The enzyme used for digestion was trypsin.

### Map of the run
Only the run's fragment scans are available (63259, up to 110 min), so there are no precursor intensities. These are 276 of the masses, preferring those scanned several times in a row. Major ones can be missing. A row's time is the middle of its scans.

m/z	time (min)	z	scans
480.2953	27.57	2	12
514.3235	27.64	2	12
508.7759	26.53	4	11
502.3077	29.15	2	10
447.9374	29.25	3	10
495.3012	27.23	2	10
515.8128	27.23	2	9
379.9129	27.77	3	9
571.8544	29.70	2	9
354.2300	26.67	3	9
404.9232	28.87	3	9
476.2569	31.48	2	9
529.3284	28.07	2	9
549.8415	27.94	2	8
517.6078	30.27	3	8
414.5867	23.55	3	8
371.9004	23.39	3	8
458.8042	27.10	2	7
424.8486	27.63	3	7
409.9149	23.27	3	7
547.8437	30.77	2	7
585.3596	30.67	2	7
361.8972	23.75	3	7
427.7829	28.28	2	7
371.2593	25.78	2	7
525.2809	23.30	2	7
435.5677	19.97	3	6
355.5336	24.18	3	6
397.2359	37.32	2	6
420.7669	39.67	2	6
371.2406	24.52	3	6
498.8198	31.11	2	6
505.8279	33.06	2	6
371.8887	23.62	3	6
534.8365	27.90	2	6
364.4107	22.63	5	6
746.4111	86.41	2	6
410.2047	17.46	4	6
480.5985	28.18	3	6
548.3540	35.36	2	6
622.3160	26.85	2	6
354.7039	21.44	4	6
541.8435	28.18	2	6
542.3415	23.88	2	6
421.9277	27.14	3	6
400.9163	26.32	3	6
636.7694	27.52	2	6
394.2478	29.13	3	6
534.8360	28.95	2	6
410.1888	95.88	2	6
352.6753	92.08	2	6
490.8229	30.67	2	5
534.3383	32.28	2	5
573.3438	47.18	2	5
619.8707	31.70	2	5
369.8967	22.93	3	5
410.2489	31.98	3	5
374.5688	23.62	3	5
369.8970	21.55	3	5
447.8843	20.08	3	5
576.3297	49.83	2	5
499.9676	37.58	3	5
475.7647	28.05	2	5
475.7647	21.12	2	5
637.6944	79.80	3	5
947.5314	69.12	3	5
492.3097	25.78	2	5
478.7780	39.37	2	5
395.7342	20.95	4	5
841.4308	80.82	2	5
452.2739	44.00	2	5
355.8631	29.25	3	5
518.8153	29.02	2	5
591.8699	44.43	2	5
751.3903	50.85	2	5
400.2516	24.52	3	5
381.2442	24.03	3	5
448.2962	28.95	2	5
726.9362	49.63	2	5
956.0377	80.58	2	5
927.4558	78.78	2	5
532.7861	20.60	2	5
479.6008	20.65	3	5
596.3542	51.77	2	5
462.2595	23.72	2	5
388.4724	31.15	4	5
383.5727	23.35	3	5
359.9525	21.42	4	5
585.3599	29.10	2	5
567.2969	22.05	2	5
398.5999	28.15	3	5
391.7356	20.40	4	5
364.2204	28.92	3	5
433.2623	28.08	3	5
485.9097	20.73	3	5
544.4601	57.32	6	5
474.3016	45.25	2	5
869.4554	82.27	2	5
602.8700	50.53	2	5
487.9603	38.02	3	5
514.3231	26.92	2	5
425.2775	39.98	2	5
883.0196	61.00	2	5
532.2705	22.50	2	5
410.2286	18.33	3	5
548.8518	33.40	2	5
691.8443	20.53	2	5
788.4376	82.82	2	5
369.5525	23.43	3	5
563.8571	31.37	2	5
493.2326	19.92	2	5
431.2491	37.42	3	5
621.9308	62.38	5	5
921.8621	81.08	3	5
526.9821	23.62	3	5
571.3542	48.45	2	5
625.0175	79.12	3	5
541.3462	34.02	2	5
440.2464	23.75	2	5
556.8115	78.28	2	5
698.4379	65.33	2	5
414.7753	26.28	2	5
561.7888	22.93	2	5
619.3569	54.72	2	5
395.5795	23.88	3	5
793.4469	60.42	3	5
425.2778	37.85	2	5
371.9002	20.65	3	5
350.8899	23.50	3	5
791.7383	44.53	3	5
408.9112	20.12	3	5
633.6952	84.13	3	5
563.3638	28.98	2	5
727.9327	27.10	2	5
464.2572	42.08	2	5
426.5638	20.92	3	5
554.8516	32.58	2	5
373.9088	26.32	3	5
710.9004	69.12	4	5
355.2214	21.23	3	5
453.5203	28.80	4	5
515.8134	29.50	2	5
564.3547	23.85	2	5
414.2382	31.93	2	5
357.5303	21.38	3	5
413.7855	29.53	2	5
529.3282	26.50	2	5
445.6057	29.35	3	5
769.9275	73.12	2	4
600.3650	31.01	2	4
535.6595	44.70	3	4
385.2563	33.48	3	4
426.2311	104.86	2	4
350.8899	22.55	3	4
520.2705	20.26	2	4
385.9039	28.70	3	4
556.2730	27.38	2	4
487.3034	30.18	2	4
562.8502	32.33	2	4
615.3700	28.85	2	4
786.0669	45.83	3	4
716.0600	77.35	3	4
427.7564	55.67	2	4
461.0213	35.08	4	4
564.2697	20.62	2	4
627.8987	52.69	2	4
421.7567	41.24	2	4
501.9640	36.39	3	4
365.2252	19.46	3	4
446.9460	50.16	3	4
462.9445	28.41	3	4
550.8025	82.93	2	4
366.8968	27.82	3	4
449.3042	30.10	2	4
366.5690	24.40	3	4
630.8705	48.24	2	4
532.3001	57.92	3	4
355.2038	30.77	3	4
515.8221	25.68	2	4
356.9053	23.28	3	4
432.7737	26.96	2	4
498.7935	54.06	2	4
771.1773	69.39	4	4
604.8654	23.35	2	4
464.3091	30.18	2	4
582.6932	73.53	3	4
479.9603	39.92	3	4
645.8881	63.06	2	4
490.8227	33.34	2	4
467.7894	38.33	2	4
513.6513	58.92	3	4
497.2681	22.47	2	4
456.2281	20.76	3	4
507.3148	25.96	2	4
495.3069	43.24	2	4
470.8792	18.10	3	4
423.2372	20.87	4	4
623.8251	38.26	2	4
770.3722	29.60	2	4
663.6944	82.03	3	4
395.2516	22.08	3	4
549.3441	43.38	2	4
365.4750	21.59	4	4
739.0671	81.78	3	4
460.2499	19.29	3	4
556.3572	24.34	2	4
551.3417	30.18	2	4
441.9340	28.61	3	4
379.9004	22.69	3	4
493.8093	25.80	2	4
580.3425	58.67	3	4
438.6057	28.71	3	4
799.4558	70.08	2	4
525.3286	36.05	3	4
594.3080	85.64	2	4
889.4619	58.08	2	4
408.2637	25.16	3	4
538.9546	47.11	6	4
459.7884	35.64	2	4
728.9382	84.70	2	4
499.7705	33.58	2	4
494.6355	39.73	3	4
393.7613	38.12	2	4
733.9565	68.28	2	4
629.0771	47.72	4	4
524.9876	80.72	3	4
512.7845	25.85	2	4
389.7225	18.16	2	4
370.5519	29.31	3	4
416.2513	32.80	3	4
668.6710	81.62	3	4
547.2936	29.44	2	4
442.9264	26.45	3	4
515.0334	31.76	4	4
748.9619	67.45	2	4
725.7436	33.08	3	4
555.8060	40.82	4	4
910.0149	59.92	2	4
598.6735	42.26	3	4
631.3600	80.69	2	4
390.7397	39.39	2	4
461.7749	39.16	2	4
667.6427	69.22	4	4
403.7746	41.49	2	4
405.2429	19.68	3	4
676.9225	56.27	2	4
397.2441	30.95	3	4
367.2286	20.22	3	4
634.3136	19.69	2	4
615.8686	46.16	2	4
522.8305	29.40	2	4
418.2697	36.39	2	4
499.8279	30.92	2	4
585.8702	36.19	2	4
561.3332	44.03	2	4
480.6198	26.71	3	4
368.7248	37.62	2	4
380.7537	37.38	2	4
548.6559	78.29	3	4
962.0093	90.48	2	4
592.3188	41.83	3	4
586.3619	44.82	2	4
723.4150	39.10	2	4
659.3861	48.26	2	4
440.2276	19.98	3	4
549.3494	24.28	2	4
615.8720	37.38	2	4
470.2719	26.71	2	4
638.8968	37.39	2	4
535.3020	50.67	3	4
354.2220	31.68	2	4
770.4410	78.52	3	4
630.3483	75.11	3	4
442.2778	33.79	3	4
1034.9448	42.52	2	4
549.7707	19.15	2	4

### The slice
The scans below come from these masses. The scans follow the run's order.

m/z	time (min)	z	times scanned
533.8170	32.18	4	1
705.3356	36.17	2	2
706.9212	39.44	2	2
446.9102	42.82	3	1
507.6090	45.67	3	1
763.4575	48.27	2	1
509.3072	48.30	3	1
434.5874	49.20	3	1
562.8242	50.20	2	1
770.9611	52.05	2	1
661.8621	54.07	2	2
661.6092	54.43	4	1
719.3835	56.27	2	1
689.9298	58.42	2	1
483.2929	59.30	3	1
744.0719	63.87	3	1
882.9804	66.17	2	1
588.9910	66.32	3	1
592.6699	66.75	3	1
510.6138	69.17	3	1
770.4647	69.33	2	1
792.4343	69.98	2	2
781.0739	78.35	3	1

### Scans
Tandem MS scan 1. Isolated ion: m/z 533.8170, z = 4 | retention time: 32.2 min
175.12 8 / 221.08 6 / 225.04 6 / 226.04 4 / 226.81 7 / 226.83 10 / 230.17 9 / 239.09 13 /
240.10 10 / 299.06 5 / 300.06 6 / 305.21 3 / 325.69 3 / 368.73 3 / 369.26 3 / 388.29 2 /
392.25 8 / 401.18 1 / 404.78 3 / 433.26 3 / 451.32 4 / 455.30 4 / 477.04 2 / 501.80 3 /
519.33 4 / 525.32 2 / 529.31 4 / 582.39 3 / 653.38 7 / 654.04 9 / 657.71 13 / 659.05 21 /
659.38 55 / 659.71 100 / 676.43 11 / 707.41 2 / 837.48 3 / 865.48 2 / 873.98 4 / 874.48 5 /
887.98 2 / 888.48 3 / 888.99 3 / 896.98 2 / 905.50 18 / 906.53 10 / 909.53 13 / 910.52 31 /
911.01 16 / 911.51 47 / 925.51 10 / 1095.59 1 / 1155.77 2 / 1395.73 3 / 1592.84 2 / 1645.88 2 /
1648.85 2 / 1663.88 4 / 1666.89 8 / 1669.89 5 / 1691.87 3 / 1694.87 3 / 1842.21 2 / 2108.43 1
Peak identities:
mz,ion
175.12,y1 +R
368.73,y3++ +K[TMTpro]E
433.26,y4++ +E
1095.59,y6 +TE
1395.73,y9 +ATQ
369.26,b1++ +[TMTpro]-K[TMTpro]
404.78,b2++ +A
455.30,b3++ +T
519.33,b4++ +Q
653.38,b9+++
906.53,b8-NH3++
529.31,p-H2O++++
305.21,whole tag
Plausible peptides: {"[TMTpro]-K[TMTpro]ATQTEEK[TMTpro]ER": "90%"}

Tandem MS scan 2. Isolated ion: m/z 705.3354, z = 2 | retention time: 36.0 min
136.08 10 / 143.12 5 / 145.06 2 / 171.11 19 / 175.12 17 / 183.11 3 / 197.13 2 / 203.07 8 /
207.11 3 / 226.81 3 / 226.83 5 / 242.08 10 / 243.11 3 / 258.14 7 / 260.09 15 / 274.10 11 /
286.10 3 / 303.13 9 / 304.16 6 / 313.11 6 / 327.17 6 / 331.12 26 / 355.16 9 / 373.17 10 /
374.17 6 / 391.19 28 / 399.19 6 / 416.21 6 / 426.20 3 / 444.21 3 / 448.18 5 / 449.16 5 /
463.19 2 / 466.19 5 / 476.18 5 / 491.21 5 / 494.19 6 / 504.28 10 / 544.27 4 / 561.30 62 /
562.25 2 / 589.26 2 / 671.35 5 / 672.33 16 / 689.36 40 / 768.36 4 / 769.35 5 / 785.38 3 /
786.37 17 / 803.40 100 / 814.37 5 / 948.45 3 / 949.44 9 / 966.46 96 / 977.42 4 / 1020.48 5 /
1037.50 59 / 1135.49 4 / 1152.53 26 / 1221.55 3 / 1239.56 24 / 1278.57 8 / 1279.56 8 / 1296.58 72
Peak identities:
mz,ion
175.12,y1 +R
304.16,y2 +E
391.19,y3 +S
504.28,y4 +L
374.17,y3-NH3
Plausible peptides: {"[TMTpro]-HDM[Oxidation]DSLSER": "65%", "anything else": "35%"}

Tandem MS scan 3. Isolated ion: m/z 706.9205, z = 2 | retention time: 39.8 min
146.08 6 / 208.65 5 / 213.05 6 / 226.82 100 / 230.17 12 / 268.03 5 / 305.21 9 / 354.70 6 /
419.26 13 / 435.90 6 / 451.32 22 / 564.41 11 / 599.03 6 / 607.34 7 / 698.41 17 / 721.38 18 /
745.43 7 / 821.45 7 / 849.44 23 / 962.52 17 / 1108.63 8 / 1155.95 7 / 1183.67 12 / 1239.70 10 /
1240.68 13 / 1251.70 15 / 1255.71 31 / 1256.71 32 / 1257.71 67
Peak identities:
mz,ion
451.32,y1 +K[TMTpro]
564.41,y2 +L
419.26,b1 +[TMTpro]-N
607.34,b3 +ST
721.38,b4 +N
849.44,b5 +Q
962.52,b6 +L
698.41,p-NH3++
305.21,whole tag
Plausible peptides: {"[TMTpro]-NSTNQLK[TMTpro]": "95%"}

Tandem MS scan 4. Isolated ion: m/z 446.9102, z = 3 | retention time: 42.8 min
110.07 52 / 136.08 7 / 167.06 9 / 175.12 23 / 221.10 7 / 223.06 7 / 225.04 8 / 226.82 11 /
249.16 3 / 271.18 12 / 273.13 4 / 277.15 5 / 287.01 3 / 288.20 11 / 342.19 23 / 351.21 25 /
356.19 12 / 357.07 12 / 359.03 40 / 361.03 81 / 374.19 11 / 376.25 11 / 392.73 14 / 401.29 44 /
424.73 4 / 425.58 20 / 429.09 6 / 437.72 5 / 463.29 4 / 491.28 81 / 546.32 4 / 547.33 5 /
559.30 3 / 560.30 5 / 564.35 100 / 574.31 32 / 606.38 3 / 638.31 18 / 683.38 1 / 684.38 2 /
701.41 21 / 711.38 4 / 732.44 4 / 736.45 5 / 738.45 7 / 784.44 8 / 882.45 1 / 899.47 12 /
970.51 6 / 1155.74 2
Peak identities:
mz,ion
175.12,y1 +R
288.20,y2 +I
401.29,y3 +I
564.35,y4 +Y
701.41,y5 +H
351.21,y5++
424.73,y6++ +M[Oxidation]
376.25,b1 +[TMTpro]-A
491.28,b2 +D
638.31,b3 +M[Oxidation]
271.18,y2-NH3
547.33,y4-NH3
684.38,y5-NH3
784.44,y6-CH4SO
392.73,y6-CH4SO++
899.47,y7-CH4SO
574.31,b3-CH4SO
463.29,a2
425.58,p-CH4SO+++
249.16,int(YI-CO)
277.15,int(YI)
110.07,Imm-H
136.08,Imm-Y
Plausible peptides: {"[TMTpro]-ADM[Oxidation]HYIIR": "99%"}

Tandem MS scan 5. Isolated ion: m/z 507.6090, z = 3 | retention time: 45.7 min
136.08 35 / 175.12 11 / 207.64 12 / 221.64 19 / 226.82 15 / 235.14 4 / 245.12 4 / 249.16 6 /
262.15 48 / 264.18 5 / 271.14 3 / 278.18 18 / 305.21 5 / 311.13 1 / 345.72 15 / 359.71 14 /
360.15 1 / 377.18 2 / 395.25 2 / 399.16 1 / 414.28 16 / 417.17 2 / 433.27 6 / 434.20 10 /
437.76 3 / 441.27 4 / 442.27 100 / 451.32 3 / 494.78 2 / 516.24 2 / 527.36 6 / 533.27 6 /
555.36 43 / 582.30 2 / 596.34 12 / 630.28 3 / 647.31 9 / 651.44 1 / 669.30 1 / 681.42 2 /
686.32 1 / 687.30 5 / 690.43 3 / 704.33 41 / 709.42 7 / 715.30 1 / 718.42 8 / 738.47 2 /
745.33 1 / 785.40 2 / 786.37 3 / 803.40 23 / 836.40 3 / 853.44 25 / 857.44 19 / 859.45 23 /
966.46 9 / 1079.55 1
Peak identities:
mz,ion
175.12,y1 +R
262.15,y2 +S
377.18,y3 +D
434.20,y4 +G
533.27,y5 +V
647.31,y6 +N
704.33,y7 +G
803.40,y8 +V
966.46,y9 +Y
1079.55,y10 +L
442.27,b1 +[TMTpro]-H
221.64,b1++
555.36,b2 +L
278.18,b2++
718.42,b3 +Y
359.71,b3++
437.76,b5++ +VG
494.78,b6++ +N
245.12,y2-NH3
360.15,y3-NH3
417.17,y4-NH3
516.24,y5-NH3
630.28,y6-NH3
686.32,y7-H2O
687.30,y7-NH3
786.37,y8-NH3
414.28,a1
527.36,a2
690.43,a3
271.14,int(VGN)
136.08,Imm-Y
305.21,whole tag
Plausible peptides: {"[TMTpro]-HLYVGNVGDSR": "99%"}

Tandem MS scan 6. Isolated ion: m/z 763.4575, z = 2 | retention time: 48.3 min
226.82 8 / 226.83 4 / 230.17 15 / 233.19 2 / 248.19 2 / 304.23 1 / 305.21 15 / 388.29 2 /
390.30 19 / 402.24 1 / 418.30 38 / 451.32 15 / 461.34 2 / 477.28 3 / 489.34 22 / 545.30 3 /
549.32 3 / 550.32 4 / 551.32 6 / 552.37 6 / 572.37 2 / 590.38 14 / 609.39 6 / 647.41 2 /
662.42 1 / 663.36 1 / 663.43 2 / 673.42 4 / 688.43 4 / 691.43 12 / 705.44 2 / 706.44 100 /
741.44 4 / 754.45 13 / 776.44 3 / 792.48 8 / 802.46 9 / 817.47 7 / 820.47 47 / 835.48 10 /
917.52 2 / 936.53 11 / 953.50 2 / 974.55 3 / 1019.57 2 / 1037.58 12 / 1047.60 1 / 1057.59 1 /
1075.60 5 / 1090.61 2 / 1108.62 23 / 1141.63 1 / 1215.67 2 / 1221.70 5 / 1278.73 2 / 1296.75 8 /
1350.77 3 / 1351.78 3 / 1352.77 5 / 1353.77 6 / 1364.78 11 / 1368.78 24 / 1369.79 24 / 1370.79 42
Peak identities:
mz,ion
451.32,y1 +K[TMTpro]
552.37,y2 +T
609.39,y3 +G
706.44,y4 +P
835.48,y5 +E
936.53,y6 +T
1037.58,y7 +T
1108.62,y8 +A
418.30,b1 +[TMTpro]-I
489.34,b2 +A
590.38,b3 +T
691.43,b4 +T
820.47,b5 +E
917.52,b6 +P
974.55,b7 +G
1075.60,b8 +T
688.43,y4-H2O
817.47,y5-H2O
1019.57,y7-H2O
1090.61,y8-H2O
572.37,b3-H2O
673.42,b4-H2O
802.46,b5-H2O
1057.59,b8-H2O
390.30,a1
461.34,a2
663.43,a4
792.48,a5
1047.60,a8
754.45,p-H2O++
305.21,whole tag
Plausible peptides: {"[TMTpro]-IATTEPGTK[TMTpro]": "99%"}

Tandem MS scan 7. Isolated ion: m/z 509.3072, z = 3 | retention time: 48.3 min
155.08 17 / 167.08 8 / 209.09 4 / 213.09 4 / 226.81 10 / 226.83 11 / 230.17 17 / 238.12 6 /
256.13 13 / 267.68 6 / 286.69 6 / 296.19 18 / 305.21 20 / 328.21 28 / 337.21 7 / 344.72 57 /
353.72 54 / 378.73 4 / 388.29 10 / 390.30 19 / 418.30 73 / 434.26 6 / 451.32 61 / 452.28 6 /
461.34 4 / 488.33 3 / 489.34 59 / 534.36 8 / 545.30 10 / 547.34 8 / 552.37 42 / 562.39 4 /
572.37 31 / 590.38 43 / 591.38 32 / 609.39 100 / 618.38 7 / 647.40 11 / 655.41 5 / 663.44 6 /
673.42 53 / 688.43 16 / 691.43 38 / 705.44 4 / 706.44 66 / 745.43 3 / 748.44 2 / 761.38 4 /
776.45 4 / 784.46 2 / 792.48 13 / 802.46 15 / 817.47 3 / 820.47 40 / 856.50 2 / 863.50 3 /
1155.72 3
The same neutral mass as scan 6, in a different charge state and at about the same time. The peaks in common include scan 6's b2, b3, b4, b5, y1, y2, y3 and y4.
Peak identities:
mz,ion
451.32,y1 +K[TMTpro]
552.37,y2 +T
609.39,y3 +G
706.44,y4 +P
353.72,y4++
418.30,b1 +[TMTpro]-I
489.34,b2 +A
590.38,b3 +T
691.43,b4 +T
820.47,b5 +E
534.36,y2-H2O
267.68,y2-H2O++
591.38,y3-H2O
296.19,y3-H2O++
688.43,y4-H2O
344.72,y4-H2O++
817.47,y5-H2O
572.37,b3-H2O
673.42,b4-H2O
802.46,b5-H2O
390.30,a1
461.34,a2
562.39,a3
663.44,a4
792.48,a5
155.08,int(PG)
238.12,int(PGT-H2O)
256.13,int(PGT)
305.21,whole tag
Plausible peptides: {"[TMTpro]-IATTEPGTK[TMTpro]": "99%"}

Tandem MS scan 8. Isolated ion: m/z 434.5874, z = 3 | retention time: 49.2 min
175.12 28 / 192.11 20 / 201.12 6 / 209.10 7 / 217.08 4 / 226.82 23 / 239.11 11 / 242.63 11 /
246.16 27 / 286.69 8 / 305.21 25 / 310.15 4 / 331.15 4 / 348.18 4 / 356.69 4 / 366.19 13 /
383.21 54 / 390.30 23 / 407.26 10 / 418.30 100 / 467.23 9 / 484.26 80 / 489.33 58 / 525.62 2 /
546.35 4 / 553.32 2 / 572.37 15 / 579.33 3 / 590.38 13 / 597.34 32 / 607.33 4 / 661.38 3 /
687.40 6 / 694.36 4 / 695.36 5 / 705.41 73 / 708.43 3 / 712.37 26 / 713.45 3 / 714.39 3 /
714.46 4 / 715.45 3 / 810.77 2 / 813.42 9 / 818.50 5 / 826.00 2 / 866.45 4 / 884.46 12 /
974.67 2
Peak identities:
mz,ion
175.12,y1 +R
246.16,y2 +A
383.21,y3 +H
192.11,y3++
484.26,y4 +T
242.63,y4++
597.34,y5 +L
712.37,y6 +D
356.69,y6++
813.42,y7 +T
884.46,y8 +A
418.30,b1 +[TMTpro]-L
489.33,b2 +A
590.38,b3 +T
705.41,b4 +D
818.50,b5 +L
366.19,y3-NH3
467.23,y4-NH3
579.33,y5-H2O
694.36,y6-H2O
348.18,y6-NH3++
866.45,y8-H2O
572.37,b3-H2O
687.40,b4-H2O
390.30,a1
209.10,int(HA)
217.08,int(TD)
239.11,int(TH)
310.15,int(THA)
305.21,whole tag
Plausible peptides: {"[TMTpro]-LATDLTHAR": "99%"}

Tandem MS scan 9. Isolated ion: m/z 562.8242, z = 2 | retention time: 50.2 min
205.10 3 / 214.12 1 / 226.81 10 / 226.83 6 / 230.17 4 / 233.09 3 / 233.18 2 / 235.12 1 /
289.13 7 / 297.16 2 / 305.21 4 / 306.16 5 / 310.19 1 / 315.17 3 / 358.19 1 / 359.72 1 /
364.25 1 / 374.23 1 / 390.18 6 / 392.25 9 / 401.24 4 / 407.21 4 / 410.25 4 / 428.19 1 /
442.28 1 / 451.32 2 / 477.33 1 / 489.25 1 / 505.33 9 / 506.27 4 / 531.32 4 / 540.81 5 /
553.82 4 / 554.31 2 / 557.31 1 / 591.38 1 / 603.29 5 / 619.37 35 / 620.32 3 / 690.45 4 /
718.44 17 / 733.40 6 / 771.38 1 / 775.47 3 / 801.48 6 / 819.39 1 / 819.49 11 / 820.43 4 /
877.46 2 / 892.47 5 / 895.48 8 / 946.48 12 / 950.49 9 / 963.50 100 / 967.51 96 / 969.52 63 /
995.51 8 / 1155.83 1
Peak identities:
mz,ion
306.16,y2 +MR
407.21,y3 +T
506.27,y4 +V
620.32,y5 +N
733.40,y6 +I
392.25,b1 +[TMTpro]-S
505.33,b2 +I
619.37,b3 +N
718.44,b4 +V
819.49,b5 +T
289.13,y2-NH3
390.18,y3-NH3
489.25,y4-NH3
603.29,y5-NH3
801.48,b5-H2O
364.25,a1
477.33,a2
591.38,a3
690.45,a4
553.82,p-H2O++
554.31,p-NH3++
297.16,int(NVT-H2O)
315.17,int(NVT)
305.21,whole tag
Plausible peptides: {"[TMTpro]-SINVTMR": "99%"}

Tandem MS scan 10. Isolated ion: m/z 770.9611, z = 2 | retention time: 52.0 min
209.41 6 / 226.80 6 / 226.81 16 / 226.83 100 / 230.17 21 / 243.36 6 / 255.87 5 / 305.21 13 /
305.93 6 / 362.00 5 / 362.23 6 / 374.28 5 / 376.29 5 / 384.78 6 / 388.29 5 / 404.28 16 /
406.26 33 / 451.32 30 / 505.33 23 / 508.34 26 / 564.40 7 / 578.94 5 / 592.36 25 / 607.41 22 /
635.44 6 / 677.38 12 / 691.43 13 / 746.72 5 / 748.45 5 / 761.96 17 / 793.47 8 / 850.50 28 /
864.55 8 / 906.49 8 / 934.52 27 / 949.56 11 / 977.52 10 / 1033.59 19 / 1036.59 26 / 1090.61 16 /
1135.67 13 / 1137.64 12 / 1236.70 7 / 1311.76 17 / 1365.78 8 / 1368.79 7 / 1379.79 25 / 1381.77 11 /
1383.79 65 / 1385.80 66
Peak identities:
mz,ion
451.32,y1 +K[TMTpro]
508.34,y2 +G
607.41,y3 +V
793.47,y5 +GE
850.50,y6 +G
949.56,y7 +V
1036.59,y8 +S
1135.67,y9 +V
406.26,b1 +[TMTpro]-T
505.33,b2 +V
592.36,b3 +S
691.43,b4 +V
748.45,b5 +G
934.52,b7 +GE
1033.59,b8 +V
1090.61,b9 +G
761.96,p-H2O++
305.21,whole tag
Plausible peptides: {"[TMTpro]-TVSVGGEVGK[TMTpro]": "99%"}

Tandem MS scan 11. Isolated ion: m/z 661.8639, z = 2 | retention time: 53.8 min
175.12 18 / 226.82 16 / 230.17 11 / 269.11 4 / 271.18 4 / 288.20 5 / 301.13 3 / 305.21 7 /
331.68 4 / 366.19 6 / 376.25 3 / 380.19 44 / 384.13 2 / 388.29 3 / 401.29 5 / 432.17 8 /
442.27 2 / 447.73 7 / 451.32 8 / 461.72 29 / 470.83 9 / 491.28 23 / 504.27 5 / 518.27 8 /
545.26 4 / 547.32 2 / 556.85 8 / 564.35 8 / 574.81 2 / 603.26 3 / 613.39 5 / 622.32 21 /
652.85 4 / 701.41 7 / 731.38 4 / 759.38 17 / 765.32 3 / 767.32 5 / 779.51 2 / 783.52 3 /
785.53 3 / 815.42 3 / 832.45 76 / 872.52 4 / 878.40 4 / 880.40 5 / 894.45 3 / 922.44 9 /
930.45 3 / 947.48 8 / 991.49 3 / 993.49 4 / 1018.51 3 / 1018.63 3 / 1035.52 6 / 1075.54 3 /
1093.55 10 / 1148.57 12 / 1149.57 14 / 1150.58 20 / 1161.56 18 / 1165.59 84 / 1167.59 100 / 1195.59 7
Against scan 4, this peptide measures about 16.00 Da lighter. Recurring here: scan 4's b1, b2, y1, y2, y3, y4 and y5. Moved by the same mass: scan 4's b3 to 622.32.
Peak identities:
mz,ion
175.12,y1 +R
288.20,y2 +I
401.29,y3 +I
564.35,y4 +Y
701.41,y5 +H
832.45,y6 +M
947.48,y7 +D
376.25,b1 +[TMTpro]-A
491.28,b2 +D
622.32,b3 +M
759.38,b4 +H
380.19,b4++
922.44,b5 +Y
461.72,b5++
1035.52,b6 +I
518.27,b6++
574.81,b7++ +I
271.18,y2-NH3
547.32,y4-NH3
815.42,y6-NH3
930.45,y7-NH3
731.38,a4
894.45,a5
652.85,p-H2O++
269.11,int(MH)
301.13,int(HY)
384.13,int(DMH)
432.17,int(MHY)
545.26,int(MHYI)
305.21,whole tag
Plausible peptides: {"[TMTpro]-ADMHYIIR": "99%"}

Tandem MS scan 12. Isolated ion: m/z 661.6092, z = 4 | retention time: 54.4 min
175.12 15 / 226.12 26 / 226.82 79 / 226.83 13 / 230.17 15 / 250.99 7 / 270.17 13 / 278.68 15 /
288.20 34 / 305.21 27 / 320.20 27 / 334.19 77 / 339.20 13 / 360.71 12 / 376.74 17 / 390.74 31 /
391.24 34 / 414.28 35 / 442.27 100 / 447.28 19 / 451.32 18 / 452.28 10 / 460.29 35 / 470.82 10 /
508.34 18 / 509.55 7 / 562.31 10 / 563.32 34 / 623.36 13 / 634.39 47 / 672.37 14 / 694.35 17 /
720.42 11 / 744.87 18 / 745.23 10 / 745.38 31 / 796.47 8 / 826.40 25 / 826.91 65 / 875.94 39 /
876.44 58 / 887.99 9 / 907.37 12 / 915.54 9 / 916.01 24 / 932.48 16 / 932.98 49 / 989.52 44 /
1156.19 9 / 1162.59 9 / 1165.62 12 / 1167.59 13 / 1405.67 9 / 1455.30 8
Peak identities:
mz,ion
175.12,y1 +R
288.20,y2 +I
460.29,y4 +AT
672.37,y6 +PD
694.35,y12++
744.87,y13++ +T
826.40,y14++ +Y
875.94,y15++ +V
932.48,y16++ +L
442.27,b1 +[TMTpro]-H
270.17,b2++ +P
334.19,b3++ +Q
390.74,b4++ +I
447.28,b5++ +L
414.28,a1
339.20,int(PQI)
452.28,int(PQIL)
305.21,whole tag
745.38,y13++ isotope
876.44,y15++ isotope
Plausible peptides: {"[TMTpro]-HPQILVYTSQTNERPDATIR": "99%"}

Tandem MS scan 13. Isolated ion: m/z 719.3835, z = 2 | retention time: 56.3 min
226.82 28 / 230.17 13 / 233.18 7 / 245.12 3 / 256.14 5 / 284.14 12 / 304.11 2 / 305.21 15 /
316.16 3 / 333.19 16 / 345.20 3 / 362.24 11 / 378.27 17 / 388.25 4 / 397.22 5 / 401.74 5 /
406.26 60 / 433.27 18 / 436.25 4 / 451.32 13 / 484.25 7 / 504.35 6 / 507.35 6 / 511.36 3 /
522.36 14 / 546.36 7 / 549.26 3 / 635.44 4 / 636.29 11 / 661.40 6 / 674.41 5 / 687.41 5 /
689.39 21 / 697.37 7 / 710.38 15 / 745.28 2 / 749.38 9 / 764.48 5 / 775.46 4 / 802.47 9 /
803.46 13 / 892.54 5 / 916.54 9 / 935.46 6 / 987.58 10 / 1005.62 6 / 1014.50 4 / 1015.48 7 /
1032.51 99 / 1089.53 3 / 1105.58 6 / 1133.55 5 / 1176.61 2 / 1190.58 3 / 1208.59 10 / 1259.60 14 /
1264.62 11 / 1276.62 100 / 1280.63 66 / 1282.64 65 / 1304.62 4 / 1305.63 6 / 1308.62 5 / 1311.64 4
Peak identities:
mz,ion
333.19,y3 +ASR
549.26,y5 +SE
636.29,y6 +S
749.38,y7 +I
935.46,y8 +W
1032.51,y9 +P
406.26,b1 +[TMTpro]-T
689.39,b3 +PW
802.47,b4 +I
1105.58,b7 +SSE
1176.61,b8 +A
245.12,y2-NH3
316.16,y3-NH3
1014.50,y9-H2O
1015.48,y9-NH3
378.27,a1
661.40,a3
710.38,p-H2O++
397.22,int(PWI)
484.25,int(PWIS)
305.21,whole tag
Plausible peptides: {"[TMTpro]-TPWISSEASR": "99%"}
Apparently also in the isolation window: [TMTpro]-QIQELAK[TMTpro]/2 at m/z 719.45, with y1 451.32, y2 522.36, b2 546.36, y3 635.44, b3 674.41, y4 764.48, b4 803.46, y5 892.54, b5 916.54, b6 987.58, y6 1005.62

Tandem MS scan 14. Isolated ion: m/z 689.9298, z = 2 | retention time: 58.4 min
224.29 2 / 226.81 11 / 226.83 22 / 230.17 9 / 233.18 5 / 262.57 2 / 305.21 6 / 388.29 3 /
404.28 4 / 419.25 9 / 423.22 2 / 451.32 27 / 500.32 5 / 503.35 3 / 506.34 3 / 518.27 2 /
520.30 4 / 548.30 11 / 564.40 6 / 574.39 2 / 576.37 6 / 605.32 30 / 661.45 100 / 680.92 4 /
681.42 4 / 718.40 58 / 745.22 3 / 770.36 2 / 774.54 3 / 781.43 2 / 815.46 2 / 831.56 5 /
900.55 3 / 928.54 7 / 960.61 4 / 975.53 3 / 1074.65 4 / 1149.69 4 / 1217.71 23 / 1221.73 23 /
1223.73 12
Peak identities:
mz,ion
451.32,y1 +K[TMTpro]
564.40,y2 +L
661.45,y3 +P
774.54,y4 +I
831.56,y5 +G
960.61,y6 +E
419.25,b1 +[TMTpro]-N
548.30,b2 +E
605.32,b3 +G
718.40,b4 +I
815.46,b5 +P
928.54,b6 +L
520.30,a2
680.92,p-H2O++
681.42,p-NH3++
305.21,whole tag
Plausible peptides: {"[TMTpro]-NEGIPLK[TMTpro]": "99%"}

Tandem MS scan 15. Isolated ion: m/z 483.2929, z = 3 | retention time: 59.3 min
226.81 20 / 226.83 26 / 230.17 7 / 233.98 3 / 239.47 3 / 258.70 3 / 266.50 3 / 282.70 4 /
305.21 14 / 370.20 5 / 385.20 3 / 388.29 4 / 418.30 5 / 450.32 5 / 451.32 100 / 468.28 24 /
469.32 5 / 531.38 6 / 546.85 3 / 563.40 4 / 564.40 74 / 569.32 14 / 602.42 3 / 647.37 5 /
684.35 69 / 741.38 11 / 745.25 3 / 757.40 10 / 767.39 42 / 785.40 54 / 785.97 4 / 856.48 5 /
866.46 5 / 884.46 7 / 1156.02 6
Peak identities:
mz,ion
451.32,y1 +K[TMTpro]
564.40,y2 +L
282.70,y2++
468.28,b1 +[TMTpro]-Y
569.32,b2 +T
684.35,b3 +D
785.40,b4 +T
884.46,b5 +V
767.39,b4-H2O
866.46,b5-H2O
757.40,a4
856.48,a5
305.21,whole tag
Plausible peptides: {"[TMTpro]-YTDTVLK[TMTpro]": "99%"}

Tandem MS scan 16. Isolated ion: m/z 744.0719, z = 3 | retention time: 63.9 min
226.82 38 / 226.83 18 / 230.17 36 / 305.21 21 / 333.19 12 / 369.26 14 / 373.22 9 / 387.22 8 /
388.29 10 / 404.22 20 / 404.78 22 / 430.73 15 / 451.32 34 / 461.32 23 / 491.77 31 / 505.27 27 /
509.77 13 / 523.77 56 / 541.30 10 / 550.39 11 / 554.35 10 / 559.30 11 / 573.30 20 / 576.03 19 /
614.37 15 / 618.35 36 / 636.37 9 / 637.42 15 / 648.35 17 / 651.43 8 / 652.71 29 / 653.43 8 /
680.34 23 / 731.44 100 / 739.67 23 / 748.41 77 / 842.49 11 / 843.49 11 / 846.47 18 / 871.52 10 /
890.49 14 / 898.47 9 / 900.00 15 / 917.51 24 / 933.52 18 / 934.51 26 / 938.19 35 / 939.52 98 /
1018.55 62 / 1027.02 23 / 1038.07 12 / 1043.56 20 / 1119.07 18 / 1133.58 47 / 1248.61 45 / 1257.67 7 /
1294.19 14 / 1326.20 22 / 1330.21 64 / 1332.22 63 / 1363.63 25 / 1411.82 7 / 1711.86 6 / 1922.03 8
Peak identities:
mz,ion
451.32,y1 +K[TMTpro]
550.39,y2 +V
637.42,y3 +S
871.52,y5 +FS
636.37,b3 +[TMTpro]-AM[Oxidation]L
387.22,b4++ +H
430.73,b5++ +S
523.77,b7++ +GE
573.30,b8++ +V
680.34,b10++ +VD
505.27,b2-H2O
618.35,b3-H2O
305.21,whole tag
Plausible peptides: {"[TMTpro]-AM[Oxidation]LHSGEVVDFSSVK[TMTpro]": "99%"}

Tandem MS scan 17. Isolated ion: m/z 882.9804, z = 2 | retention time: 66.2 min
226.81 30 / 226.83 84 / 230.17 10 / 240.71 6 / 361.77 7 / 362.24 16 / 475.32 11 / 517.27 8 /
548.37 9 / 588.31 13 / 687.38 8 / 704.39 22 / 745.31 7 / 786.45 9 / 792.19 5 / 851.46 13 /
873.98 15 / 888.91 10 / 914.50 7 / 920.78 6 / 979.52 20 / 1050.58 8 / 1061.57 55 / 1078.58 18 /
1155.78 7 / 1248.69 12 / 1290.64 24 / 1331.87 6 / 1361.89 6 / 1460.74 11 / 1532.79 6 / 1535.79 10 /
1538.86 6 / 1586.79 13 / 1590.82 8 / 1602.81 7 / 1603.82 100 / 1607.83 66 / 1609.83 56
Peak identities:
mz,ion
517.27,y5
588.31,y6 +A
687.38,y7 +V
786.45,y8 +V
914.50,y9 +Q
1061.57,y10 +F
1290.64,y13 +GGD
362.24,b1 +[TMTpro]-G
475.32,b2 +L
704.39,b5 +GGD
851.46,b6 +F
979.52,b7 +Q
1078.58,b8 +V
1248.69,b10 +VA
1050.58,a8
873.98,p-H2O++
Plausible peptides: {"[TMTpro]-GLGGDFQVVAGPSTR": "99%"}

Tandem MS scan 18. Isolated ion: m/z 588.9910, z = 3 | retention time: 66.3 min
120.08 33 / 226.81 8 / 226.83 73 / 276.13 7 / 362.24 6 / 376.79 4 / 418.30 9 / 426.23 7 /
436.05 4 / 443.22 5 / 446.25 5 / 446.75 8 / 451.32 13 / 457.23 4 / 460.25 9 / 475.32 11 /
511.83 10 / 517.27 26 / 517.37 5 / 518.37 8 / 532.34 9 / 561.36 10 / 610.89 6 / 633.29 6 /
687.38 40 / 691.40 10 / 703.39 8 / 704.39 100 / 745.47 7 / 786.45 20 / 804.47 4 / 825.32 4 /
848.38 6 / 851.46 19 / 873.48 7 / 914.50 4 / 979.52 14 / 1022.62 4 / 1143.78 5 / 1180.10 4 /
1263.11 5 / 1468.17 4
The same neutral mass as scan 17, at another charge and at about the same time. Shared peaks include scan 17's b2, b5, b6, b7, y5, y7, y8 and y9.
Peak identities:
mz,ion
460.25,y4
517.27,y5 +G
687.38,y7 +VA
786.45,y8 +V
914.50,y9 +Q
362.24,b1 +[TMTpro]-G
475.32,b2 +L
532.34,b3 +G
704.39,b5 +GD
851.46,b6 +F
979.52,b7 +Q
443.22,y4-NH3
276.13,int(FQ)
120.08,Imm-F
Plausible peptides: {"[TMTpro]-GLGGDFQVVAGPSTR": "99%"}

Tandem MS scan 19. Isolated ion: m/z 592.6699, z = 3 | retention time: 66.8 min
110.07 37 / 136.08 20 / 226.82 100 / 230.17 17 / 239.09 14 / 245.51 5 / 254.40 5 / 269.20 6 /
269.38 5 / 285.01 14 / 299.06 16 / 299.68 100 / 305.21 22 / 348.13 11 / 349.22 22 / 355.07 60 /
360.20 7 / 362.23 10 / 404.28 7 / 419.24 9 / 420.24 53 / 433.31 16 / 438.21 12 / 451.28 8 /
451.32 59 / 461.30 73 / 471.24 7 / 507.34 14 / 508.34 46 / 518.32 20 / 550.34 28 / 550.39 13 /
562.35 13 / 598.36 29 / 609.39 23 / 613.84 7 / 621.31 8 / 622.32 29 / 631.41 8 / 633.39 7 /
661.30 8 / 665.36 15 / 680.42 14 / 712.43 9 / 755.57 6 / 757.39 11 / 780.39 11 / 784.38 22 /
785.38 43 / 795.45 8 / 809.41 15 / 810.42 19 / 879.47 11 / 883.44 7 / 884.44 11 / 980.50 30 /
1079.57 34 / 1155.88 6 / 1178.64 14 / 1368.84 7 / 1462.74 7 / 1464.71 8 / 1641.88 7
Peak identities:
mz,ion
550.34,y4
665.36,y5 +D
780.39,y6 +N[Deamidated]
879.47,y7 +V
980.50,y8 +T
1079.57,y9 +V
1178.64,y10 +V
362.23,b1 +[TMTpro]-G
461.30,b2 +V
598.36,b3 +H
299.68,b3++
349.22,b4++ +V
613.84,b9++
433.31,a2
110.07,Imm-H
136.08,Imm-Y
305.21,whole tag
Plausible peptides: {"[TMTpro]-GVHVVTVN[Deamidated]DYLVR": "99%"}

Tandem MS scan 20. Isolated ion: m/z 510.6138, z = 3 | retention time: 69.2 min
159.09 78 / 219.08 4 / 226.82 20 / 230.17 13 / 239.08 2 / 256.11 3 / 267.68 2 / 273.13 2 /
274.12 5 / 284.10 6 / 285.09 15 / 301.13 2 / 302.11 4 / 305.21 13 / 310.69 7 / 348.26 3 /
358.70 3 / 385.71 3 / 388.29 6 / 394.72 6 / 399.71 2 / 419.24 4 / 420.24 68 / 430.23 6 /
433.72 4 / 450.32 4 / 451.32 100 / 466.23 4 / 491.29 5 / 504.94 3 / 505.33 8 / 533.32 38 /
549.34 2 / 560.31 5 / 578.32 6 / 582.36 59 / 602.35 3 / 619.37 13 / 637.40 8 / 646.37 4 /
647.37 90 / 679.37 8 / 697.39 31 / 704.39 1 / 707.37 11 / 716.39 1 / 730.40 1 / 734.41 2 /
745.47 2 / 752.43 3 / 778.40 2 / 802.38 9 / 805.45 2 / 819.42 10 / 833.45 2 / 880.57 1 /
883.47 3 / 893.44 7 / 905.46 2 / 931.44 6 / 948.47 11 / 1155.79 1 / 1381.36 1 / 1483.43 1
Peak identities:
mz,ion
451.32,y1 +K[TMTpro]
582.36,y2 +M
697.39,y3 +D
883.47,y4 +W
420.24,b1 +[TMTpro]-D
533.32,b2 +I
647.37,b3 +N
833.45,b4 +W
948.47,b5 +D
679.37,y3-H2O
433.72,y4-NH3++
931.44,b5-NH3
505.33,a2
619.37,a3
805.45,a4
504.94,p-NH3+++
273.13,int(NW-CO)
274.12,int(WD-CO)
301.13,int(NW)
302.11,int(WD)
159.09,Imm-W
305.21,whole tag
Plausible peptides: {"[TMTpro]-DINWDMK[TMTpro]": "99%"}

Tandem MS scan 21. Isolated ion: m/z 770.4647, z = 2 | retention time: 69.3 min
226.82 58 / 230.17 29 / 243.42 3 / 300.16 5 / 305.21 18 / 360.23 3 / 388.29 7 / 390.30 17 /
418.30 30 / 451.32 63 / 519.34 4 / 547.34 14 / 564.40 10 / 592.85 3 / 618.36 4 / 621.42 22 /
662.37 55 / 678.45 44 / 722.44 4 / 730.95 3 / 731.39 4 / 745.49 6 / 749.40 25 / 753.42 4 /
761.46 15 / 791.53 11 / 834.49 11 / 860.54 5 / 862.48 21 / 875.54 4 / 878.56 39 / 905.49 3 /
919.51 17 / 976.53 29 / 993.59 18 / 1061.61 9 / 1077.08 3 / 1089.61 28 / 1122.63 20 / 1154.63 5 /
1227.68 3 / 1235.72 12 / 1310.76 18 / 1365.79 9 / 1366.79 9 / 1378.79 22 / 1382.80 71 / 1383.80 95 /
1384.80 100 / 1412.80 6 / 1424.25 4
Peak identities:
mz,ion
451.32,y1 +K[TMTpro]
564.40,y2 +I
621.42,y3 +G
678.45,y4 +G
791.53,y5 +L
878.56,y6 +S
993.59,y7 +N[Deamidated]
1122.63,y8 +E
418.30,b1 +[TMTpro]-L
547.34,b2 +E
662.37,b3 +N[Deamidated]
749.40,b4 +S
862.48,b5 +L
919.51,b6 +G
976.53,b7 +G
1089.61,b8 +I
731.39,b4-H2O
390.30,a1
519.34,a2
834.49,a5
1061.61,a8
761.46,p-H2O++
305.21,whole tag
Plausible peptides: {"[TMTpro]-LEN[Deamidated]SLGGIK[TMTpro]": "99%"}

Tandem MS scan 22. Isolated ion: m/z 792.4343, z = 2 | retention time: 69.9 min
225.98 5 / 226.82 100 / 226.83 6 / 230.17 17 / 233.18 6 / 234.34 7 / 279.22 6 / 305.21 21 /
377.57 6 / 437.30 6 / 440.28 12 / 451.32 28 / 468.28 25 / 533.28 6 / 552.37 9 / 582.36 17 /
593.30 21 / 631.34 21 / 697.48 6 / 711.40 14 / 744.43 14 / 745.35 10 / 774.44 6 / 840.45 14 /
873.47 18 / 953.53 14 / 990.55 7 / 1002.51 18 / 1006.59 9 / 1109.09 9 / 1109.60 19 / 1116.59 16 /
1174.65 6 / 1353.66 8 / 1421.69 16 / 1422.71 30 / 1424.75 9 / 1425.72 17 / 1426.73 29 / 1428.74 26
Peak identities:
mz,ion
451.32,y1 +K[TMTpro]
582.36,y2 +M
711.40,y3 +E
840.45,y4 +E
953.53,y5 +L
1116.59,y6 +Y
468.28,b1 +[TMTpro]-Y
631.34,b2 +Y
744.43,b3 +L
873.47,b4 +E
1002.51,b5 +E
440.28,a1
305.21,whole tag
Plausible peptides: {"[TMTpro]-YYLEEMK[TMTpro]": "99%"}

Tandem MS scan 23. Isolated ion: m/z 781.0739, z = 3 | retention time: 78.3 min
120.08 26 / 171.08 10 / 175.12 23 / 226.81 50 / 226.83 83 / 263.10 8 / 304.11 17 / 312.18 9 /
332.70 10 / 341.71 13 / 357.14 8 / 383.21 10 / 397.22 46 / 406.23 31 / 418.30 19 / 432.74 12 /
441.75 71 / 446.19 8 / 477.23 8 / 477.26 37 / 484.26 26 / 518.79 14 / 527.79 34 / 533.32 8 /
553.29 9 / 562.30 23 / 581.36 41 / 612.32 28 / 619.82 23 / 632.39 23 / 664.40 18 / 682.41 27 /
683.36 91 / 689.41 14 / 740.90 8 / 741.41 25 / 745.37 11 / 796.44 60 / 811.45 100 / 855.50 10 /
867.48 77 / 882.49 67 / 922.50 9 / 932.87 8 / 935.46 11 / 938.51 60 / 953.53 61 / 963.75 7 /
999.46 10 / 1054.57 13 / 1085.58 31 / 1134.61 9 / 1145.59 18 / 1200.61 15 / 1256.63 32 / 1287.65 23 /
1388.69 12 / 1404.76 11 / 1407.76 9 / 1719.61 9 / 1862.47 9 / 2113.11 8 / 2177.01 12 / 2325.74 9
Peak identities:
mz,ion
175.12,y1 +R
312.18,y2 +H
383.21,y3 +A
484.26,y4 +T
612.32,y5 +Q
683.36,y6 +A
796.44,y7 +L
867.48,y8 +A
938.51,y9 +A
1085.58,y10 +F
1200.61,y11 +D
1287.65,y12 +S
1388.69,y13 +T
418.30,b1 +[TMTpro]-L
581.36,b2 +Y
682.41,b3 +T
811.45,b4 +E
882.49,b5 +A
953.53,b6 +A
1054.57,b7 +T
1256.63,b9 +SD
664.40,b3-H2O
263.10,int(DF)
304.11,int(TSD)
120.08,Imm-F
Plausible peptides: {"[TMTpro]-LYTEAATSDFAALAQTAHR": "99%"}

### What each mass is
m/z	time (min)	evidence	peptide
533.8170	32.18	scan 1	[TMTpro]-K[TMTpro]ATQTEEK[TMTpro]ER
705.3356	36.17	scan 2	[TMTpro]-HDM[Oxidation]DSLSER (uncertain)
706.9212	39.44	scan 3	[TMTpro]-NSTNQLK[TMTpro]
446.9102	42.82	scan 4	[TMTpro]-ADM[Oxidation]HYIIR
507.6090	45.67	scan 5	[TMTpro]-HLYVGNVGDSR
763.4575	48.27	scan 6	[TMTpro]-IATTEPGTK[TMTpro]
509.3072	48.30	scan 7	[TMTpro]-IATTEPGTK[TMTpro]
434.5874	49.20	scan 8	[TMTpro]-LATDLTHAR
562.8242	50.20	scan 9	[TMTpro]-SINVTMR
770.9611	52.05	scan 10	[TMTpro]-TVSVGGEVGK[TMTpro]
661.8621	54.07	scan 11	[TMTpro]-ADMHYIIR
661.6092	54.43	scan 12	[TMTpro]-HPQILVYTSQTNERPDATIR
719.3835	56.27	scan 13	[TMTpro]-TPWISSEASR
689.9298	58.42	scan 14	[TMTpro]-NEGIPLK[TMTpro]
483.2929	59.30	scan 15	[TMTpro]-YTDTVLK[TMTpro]
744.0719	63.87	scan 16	[TMTpro]-AM[Oxidation]LHSGEVVDFSSVK[TMTpro]
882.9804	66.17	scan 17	[TMTpro]-GLGGDFQVVAGPSTR
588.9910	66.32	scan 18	[TMTpro]-GLGGDFQVVAGPSTR
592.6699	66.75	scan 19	[TMTpro]-GVHVVTVN[Deamidated]DYLVR
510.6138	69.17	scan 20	[TMTpro]-DINWDMK[TMTpro]
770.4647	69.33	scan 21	[TMTpro]-LEN[Deamidated]SLGGIK[TMTpro]
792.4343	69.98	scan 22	[TMTpro]-YYLEEMK[TMTpro]
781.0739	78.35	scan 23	[TMTpro]-LYTEAATSDFAALAQTAHR